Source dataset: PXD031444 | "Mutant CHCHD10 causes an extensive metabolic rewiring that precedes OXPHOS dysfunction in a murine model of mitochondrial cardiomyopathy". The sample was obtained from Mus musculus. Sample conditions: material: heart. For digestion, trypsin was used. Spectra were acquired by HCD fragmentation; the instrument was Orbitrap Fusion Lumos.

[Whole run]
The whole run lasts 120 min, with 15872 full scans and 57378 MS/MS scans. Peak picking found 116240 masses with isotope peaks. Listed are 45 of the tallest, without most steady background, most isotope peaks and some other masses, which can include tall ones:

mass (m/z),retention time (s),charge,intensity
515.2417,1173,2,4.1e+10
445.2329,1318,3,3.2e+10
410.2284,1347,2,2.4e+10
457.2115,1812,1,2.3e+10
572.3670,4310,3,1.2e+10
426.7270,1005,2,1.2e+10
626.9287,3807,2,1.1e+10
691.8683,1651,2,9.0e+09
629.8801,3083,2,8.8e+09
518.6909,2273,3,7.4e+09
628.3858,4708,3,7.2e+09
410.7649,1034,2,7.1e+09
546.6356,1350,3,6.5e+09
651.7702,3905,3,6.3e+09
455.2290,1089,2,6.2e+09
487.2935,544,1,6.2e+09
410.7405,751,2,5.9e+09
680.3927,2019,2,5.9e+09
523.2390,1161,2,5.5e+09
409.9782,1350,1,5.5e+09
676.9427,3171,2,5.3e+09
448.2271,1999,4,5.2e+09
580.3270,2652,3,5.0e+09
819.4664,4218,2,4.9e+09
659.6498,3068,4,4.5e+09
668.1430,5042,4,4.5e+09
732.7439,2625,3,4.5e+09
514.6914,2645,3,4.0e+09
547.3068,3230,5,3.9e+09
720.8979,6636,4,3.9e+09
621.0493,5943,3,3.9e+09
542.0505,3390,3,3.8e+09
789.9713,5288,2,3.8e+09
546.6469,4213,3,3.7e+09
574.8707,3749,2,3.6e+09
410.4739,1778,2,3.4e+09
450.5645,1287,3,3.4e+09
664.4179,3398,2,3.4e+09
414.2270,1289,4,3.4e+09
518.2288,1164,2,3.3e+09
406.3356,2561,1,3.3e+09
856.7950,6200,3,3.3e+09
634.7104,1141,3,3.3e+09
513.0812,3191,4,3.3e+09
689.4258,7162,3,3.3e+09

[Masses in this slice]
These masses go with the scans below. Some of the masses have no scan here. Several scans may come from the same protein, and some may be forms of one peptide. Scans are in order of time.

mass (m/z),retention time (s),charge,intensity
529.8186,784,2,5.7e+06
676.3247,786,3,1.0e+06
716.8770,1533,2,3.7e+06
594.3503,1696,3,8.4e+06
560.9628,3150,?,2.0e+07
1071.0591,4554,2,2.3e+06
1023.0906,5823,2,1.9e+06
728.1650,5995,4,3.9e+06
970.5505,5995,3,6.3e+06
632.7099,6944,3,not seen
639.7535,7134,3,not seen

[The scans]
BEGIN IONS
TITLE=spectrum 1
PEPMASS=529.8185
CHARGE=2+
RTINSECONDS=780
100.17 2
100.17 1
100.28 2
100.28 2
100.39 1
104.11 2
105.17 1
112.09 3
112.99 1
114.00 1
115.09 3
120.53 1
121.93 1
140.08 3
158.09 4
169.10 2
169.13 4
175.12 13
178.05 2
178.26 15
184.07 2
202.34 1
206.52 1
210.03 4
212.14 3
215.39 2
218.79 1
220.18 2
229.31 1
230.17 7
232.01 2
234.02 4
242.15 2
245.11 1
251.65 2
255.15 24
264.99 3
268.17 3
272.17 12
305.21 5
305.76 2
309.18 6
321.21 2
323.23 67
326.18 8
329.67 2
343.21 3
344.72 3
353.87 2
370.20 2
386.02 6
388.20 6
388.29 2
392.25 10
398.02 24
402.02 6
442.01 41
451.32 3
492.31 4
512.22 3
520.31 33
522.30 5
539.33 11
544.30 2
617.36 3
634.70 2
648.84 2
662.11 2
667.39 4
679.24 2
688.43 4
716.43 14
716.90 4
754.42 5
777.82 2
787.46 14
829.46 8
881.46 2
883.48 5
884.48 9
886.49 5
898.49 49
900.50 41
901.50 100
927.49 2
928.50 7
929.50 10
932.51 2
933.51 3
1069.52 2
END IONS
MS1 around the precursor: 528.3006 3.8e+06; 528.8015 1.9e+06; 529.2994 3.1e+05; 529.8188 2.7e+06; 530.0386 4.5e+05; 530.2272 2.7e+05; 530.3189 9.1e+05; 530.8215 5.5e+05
Top candidate: [TMTpro]-SQPVAPR
Confidence: 99%
Ion assignments: 175.12 [y1], 272.17 [y2], 343.21 [y3], 539.33 [y5], 667.39 [y6], 392.25 [b1], 520.31 [b2], 617.36 [b3], 716.43 [b4], 787.46 [b5], 158.09 [y1-NH3], 255.15 [y2-NH3], 326.18 [y3-NH3], 522.30 [y5-NH3], 492.31 [a2], 688.43 [a4], 268.17 [internal PVA], 112.09 [R-NH3 immonium], 305.21 [whole tag]

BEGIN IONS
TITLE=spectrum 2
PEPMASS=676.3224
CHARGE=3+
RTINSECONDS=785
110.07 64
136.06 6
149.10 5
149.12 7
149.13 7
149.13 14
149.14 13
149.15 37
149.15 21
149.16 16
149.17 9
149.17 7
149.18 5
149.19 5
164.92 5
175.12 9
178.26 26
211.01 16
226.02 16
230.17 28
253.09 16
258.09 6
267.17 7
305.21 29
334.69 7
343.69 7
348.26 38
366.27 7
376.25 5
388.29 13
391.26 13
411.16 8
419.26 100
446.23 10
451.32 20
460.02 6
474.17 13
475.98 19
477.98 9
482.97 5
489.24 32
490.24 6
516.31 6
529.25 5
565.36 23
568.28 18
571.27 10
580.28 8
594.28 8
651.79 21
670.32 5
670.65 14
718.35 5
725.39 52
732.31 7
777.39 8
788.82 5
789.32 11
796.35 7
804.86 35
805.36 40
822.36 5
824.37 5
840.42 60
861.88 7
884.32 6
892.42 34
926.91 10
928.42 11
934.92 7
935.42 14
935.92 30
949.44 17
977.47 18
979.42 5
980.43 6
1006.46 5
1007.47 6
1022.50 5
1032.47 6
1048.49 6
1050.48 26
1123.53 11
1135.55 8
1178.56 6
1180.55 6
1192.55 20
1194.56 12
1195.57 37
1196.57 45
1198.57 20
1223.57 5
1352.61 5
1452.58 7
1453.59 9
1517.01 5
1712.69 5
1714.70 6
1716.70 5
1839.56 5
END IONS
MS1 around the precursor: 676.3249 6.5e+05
Top candidate: [TMTpro]-NPC[Carbamidomethyl]TDGTHDC[Carbamidomethyl]NK[TMTpro]
Confidence: 99%
Ion assignments: 451.32 [y1], 565.36 [y2], 725.39 [y3], 840.42 [y4], 977.47 [y5], 489.24 [y5++], 1135.55 [y7], 568.28 [y7++], 804.86 [y11++], 419.26 [b1], 516.31 [b2], 777.39 [b4], 892.42 [b5], 949.44 [b6], 1050.48 [b7], 594.28 [b8++], 651.79 [b9++], 788.82 [b11++], 796.35 [y11-NH3++], 1032.47 [b7-H2O], 391.26 [a1], 670.32 [parent-H2O+++], 670.65 [parent-NH3+++], 253.09 [internal HD], 258.09 [internal PC[Carbamidomethyl]], 411.16 [internal DGTH], 474.17 [internal PC[Carbamidomethyl]TD], 110.07 [H immonium], 305.21 [whole tag], 805.36 [y11++ M+1]

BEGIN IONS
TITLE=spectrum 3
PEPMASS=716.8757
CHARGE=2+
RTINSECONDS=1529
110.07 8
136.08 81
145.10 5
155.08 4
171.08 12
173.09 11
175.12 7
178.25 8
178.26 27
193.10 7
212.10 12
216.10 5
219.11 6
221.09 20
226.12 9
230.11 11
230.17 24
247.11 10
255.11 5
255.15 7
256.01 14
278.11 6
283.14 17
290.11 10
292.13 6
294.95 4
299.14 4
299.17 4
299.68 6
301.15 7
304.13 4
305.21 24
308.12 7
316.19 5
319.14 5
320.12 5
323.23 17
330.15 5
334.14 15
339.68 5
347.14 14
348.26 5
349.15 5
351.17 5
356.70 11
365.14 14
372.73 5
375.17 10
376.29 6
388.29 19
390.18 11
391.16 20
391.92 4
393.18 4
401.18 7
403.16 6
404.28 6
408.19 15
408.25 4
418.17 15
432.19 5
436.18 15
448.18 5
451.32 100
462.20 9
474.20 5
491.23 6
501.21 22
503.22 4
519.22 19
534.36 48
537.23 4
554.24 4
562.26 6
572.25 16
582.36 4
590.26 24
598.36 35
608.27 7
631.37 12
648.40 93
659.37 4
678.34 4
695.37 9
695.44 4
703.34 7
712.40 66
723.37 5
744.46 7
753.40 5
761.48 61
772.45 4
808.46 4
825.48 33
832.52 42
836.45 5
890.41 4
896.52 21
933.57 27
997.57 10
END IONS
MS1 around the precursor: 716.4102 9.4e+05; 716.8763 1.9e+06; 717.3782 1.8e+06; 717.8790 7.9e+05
Top candidate: SGYGATALNM[Oxidation]K[TMTpro]
Confidence: 99%
Ion assignments: 451.32 [y1], 598.36 [y2], 712.40 [y3], 825.48 [y4], 896.52 [y5], 997.57 [y6], 308.12 [b3], 365.14 [b4], 436.18 [b5], 537.23 [b6], 608.27 [b7], 534.36 [y2-CH4SO], 648.40 [y3-CH4SO], 695.37 [y3-NH3], 761.48 [y4-CH4SO], 808.46 [y4-NH3], 832.52 [y5-CH4SO], 933.57 [y6-CH4SO], 290.11 [b3-H2O], 347.14 [b4-H2O], 418.17 [b5-H2O], 519.22 [b6-H2O], 590.26 [b7-H2O], 703.34 [b8-H2O], 408.19 [a5], 212.10 [internal GAT-H2O], 230.11 [internal GAT], 278.11 [internal GYG], 292.13 [internal YGA], 299.17 [internal ALN], 301.15 [internal GATA], 349.15 [internal GYGA], 393.18 [internal YGAT], 136.08 [Y immonium], 305.21 [whole tag]

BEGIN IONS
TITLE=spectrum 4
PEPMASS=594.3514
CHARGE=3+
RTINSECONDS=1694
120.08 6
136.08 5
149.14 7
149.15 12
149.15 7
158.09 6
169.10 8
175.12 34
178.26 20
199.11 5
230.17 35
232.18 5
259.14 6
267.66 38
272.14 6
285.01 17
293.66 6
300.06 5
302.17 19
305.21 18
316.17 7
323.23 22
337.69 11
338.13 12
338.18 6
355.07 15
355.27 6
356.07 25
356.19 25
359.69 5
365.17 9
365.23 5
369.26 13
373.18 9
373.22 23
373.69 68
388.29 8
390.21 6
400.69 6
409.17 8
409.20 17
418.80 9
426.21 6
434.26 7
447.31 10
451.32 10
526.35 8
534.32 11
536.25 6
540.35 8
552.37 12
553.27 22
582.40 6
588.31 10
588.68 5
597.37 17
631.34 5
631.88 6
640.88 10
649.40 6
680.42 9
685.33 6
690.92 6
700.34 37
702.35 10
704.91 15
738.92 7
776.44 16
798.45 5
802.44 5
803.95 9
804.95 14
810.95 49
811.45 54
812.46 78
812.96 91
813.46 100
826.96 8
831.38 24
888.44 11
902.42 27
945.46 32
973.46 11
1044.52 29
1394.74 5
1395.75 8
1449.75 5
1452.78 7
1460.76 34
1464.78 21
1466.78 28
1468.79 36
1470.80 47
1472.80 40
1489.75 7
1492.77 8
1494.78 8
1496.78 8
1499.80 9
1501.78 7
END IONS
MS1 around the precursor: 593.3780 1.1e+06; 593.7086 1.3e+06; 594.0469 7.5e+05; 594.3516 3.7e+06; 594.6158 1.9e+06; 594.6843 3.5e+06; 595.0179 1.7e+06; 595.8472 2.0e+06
Top candidate: [TMTpro]-K[TMTpro]VGWNSQPTR
Confidence: 99%
Ion assignments: 175.12 [y1], 373.22 [y3], 588.31 [y5], 702.35 [y6], 888.44 [y7], 945.46 [y8], 1044.52 [y9], 369.26 [b1++], 418.80 [b2++], 447.31 [b3++], 540.35 [b4++], 597.37 [b5++], 640.88 [b6++], 704.91 [b7++], 158.09 [y1-NH3], 259.14 [y2-NH3], 356.19 [y3-NH3], 685.33 [y6-NH3], 631.88 [b6-H2O++], 588.68 [parent-NH3+++], 305.21 [whole tag]

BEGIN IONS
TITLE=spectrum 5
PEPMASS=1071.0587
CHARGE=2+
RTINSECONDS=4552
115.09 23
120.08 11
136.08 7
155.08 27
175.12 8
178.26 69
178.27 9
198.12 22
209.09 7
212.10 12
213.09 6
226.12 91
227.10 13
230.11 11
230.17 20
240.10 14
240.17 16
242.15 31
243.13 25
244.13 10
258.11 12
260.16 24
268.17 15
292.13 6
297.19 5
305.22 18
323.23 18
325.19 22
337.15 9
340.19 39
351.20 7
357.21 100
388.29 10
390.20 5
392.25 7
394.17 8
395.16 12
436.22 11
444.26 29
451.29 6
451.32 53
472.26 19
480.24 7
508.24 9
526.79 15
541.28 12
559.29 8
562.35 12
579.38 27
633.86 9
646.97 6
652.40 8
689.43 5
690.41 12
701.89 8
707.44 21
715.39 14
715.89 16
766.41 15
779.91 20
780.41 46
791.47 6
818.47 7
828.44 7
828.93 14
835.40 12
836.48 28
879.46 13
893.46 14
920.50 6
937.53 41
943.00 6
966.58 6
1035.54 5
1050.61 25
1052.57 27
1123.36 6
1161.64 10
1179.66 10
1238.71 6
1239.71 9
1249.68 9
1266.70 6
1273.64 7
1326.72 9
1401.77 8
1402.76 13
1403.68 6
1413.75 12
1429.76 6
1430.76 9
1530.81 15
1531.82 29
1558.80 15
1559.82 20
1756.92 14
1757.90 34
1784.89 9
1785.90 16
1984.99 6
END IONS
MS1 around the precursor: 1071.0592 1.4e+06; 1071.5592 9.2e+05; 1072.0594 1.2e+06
Top candidate: [TMTpro]-SFLREDTLYEPEPQI
Confidence: 99%
Ion assignments: 260.16 [y2], 357.21 [y3], 392.25 [b1], 652.40 [b3], 1052.57 [b6], 1266.70 [b8], 633.86 [b8++], 1429.76 [b9], 715.39 [b9++], 1558.80 [b10], 779.91 [b10++], 828.44 [b11++], 1784.89 [b12], 242.15 [y2-H2O], 243.13 [y2-NH3], 340.19 [y3-NH3], 791.47 [b4-NH3], 1035.54 [b6-NH3], 1249.68 [b8-NH3], 1238.71 [a8], 1401.77 [a9], 1530.81 [a10], 1756.92 [a12], 120.08 [F immonium], 136.08 [Y immonium], 305.22 [whole tag], 715.89 [b9++ M+1], 1402.76 [a9 M+1], 1430.76 [b9 M+1], 1559.82 [b10 M+1], 1785.90 [b12 M+1]

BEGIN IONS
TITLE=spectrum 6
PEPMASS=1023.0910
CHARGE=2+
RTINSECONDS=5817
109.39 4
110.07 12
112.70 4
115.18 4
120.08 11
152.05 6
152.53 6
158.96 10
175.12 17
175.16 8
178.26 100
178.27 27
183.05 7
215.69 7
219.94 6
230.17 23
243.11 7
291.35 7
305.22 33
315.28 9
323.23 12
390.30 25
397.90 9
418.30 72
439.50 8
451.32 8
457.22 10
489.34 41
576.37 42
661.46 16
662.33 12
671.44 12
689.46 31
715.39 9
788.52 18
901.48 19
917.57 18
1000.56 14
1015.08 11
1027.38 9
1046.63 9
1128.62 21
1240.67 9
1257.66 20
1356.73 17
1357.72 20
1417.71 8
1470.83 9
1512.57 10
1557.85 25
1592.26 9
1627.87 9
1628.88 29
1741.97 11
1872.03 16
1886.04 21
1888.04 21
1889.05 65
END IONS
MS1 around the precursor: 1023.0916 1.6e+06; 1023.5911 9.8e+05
Top candidate: [TMTpro]-LASIVEQVSVLQNQGR
Confidence: 99%
Ion assignments: 175.12 [y1], 715.39 [y6], 901.48 [y8], 1000.56 [y9], 1128.62 [y10], 1257.66 [y11], 1356.73 [y12], 1627.87 [y15], 418.30 [b1], 489.34 [b2], 576.37 [b3], 689.46 [b4], 788.52 [b5], 917.57 [b6], 457.22 [y4-NH3], 671.44 [b4-H2O], 390.30 [a1], 661.46 [a4], 305.22 [whole tag], 1357.72 [y12 M+1]

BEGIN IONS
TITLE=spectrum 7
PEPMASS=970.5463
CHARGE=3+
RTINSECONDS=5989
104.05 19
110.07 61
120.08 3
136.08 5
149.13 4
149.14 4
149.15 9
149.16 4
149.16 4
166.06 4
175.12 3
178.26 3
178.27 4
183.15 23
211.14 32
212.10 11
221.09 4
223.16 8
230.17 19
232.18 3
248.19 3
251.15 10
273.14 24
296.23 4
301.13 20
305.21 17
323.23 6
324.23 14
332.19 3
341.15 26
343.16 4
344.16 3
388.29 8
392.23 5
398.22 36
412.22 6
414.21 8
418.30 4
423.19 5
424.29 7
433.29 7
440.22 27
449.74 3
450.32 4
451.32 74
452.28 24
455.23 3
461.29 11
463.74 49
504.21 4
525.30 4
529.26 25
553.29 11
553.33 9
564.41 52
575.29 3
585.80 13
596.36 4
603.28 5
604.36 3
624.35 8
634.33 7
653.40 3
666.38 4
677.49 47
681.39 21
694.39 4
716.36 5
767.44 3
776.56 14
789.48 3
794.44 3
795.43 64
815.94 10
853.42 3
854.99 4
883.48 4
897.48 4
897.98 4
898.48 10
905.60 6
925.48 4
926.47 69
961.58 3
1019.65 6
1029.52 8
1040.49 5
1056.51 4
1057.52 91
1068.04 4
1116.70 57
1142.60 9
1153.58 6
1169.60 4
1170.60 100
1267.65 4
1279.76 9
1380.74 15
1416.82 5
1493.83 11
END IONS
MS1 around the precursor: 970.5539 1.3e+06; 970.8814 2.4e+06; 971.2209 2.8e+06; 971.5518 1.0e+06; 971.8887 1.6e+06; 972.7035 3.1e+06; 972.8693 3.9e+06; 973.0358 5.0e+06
Top candidate: [TMTpro]-FTQNMMLPIIHYPNEVIIK[TMTpro]
Confidence: 99%
Ion assignments: 451.32 [y1], 564.41 [y2], 677.49 [y3], 776.56 [y4], 905.60 [y5], 1019.65 [y6], 1116.70 [y7], 1279.76 [y8], 1416.82 [y9], 452.28 [b1], 553.33 [b2], 681.39 [b3], 795.43 [b4], 926.47 [b5], 1057.52 [b6], 1170.60 [b7], 1267.65 [b8], 1380.74 [b9], 1493.83 [b10], 815.94 [b11++], 897.48 [b12++], 1040.49 [b6-NH3], 1153.58 [b7-NH3], 424.29 [a1], 653.40 [a3], 767.44 [a4], 898.48 [a5], 1029.52 [a6], 1142.60 [a7], 183.15 [internal LP-CO], 211.14 [internal LP], 212.10 [internal PN], 223.16 [internal IH-CO], 251.15 [internal IH], 273.14 [internal HY-CO], 301.13 [internal HY], 324.23 [internal LPI], 341.15 [internal PNE], 343.16 [internal NEV], 344.16 [internal TQN], 414.21 [internal IHY], 440.22 [internal PNEV], 461.29 [internal PIIH], 504.21 [internal YPNE], 624.35 [internal PIIHY], 666.38 [internal PNEVII], 104.05 [M immonium], 110.07 [H immonium], 120.08 [F immonium], 136.08 [Y immonium], 305.21 [whole tag], 897.98 [b12++ M+1]

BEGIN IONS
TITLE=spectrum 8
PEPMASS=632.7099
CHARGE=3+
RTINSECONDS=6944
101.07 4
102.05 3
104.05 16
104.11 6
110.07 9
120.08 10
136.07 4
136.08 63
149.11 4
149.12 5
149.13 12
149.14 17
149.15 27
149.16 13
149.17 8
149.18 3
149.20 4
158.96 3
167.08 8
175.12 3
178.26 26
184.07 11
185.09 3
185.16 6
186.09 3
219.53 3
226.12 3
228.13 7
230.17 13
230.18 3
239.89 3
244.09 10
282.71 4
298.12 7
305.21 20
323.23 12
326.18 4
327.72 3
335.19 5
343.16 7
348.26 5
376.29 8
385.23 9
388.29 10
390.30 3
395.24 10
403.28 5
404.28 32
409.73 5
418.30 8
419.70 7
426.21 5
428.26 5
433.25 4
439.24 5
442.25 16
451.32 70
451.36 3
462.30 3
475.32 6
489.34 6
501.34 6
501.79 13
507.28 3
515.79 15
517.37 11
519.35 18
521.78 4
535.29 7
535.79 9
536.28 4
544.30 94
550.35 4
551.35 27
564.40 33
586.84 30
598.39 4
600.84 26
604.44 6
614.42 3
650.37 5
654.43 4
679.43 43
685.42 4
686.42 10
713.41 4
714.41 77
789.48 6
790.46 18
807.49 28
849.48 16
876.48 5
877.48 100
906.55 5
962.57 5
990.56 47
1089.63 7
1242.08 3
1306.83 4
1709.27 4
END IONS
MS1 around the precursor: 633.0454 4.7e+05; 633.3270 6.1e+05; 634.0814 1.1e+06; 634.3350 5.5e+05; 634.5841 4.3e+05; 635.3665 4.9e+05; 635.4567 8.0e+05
Top candidate: [TMTpro]-VFYYLVQDLK[TMTpro]
Confidence: 99%
Ion assignments: 451.32 [y1], 564.40 [y2], 282.71 [y2++], 679.43 [y3], 807.49 [y4], 906.55 [y5], 404.28 [b1], 551.35 [b2], 714.41 [b3], 877.48 [b4], 990.56 [b5], 1089.63 [b6], 789.48 [y4-H2O], 790.46 [y4-NH3], 395.24 [y4-H2O++], 376.29 [a1], 686.42 [a3], 849.48 [a4], 962.57 [a5], 228.13 [internal VQ], 244.09 [internal QD], 343.16 [internal VQD], 101.07 [Q immonium], 120.08 [F immonium], 136.08 [Y immonium], 305.21 [whole tag]

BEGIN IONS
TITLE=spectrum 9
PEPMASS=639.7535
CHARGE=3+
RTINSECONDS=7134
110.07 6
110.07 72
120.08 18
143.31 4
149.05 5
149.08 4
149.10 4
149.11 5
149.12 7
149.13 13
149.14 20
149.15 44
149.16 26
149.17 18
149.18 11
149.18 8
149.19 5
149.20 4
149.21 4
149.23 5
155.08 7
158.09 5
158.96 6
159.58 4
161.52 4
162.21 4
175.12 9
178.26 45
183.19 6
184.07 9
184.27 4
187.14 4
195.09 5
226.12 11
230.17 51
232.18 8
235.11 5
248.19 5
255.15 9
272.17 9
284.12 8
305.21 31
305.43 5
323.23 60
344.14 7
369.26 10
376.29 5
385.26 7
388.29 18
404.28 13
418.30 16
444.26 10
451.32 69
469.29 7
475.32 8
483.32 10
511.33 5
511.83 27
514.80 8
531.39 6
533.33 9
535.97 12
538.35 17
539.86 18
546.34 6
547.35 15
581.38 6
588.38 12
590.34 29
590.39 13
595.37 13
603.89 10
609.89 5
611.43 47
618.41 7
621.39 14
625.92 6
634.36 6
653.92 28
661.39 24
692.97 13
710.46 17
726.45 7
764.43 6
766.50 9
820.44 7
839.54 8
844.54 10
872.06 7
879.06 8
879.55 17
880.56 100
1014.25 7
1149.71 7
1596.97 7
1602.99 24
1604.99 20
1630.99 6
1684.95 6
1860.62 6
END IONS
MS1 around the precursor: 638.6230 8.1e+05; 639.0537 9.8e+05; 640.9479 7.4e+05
Top candidate: [TMTpro]-LDK[TMTpro]IIDLIIPR
Confidence: 99%
Ion assignments: 175.12 [y1], 272.17 [y2], 385.26 [y3], 611.43 [y5], 726.45 [y6], 839.54 [y7], 692.97 [y9++], 418.30 [b1], 533.33 [b2], 483.32 [b3++], 539.86 [b4++], 653.92 [b6++], 710.46 [b7++], 158.09 [y1-NH3], 255.15 [y2-NH3], 305.21 [whole tag]

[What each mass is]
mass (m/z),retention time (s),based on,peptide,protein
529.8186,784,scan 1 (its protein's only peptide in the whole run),[TMTpro]-SQPVAPR,Msrb3 (rests on one peptide)
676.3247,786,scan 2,[TMTpro]-NPC[Carbamidomethyl]TDGTHDC[Carbamidomethyl]NK[TMTpro],Thbs1
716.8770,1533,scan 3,SGYGATALNM[Oxidation]K[TMTpro],Rtn4ip1
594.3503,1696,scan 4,[TMTpro]-K[TMTpro]VGWNSQPTR,Acad8
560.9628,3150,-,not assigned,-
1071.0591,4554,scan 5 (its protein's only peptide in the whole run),[TMTpro]-SFLREDTLYEPEPQI,Inpp5k (rests on one peptide)
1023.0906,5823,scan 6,[TMTpro]-LASIVEQVSVLQNQGR,Aldh18a1
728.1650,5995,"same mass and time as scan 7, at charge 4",[TMTpro]-FTQNMMLPIIHYPNEVIIK[TMTpro],Rtn4ip1
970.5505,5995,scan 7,[TMTpro]-FTQNMMLPIIHYPNEVIIK[TMTpro],Rtn4ip1
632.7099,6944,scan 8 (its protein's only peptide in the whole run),[TMTpro]-VFYYLVQDLK[TMTpro],Magohb (or a close relative) (rests on one peptide)
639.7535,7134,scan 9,[TMTpro]-LDK[TMTpro]IIDLIIPR,Aldh18a1

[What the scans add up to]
- Scans 3 and 7: 2 peptides of NAD(P)H oxidoreductase RTN4IP1, mitochondrial (Rtn4ip1, Q924D0). These scans cover residues 59-77 and 92-102 of its 396 residues.
- Scans 6 and 9: 2 peptides of Delta-1-pyrroline-5-carboxylate synthase (Aldh18a1, Q9Z110). These scans cover residues 95-110 and 548-558 of its 795 residues.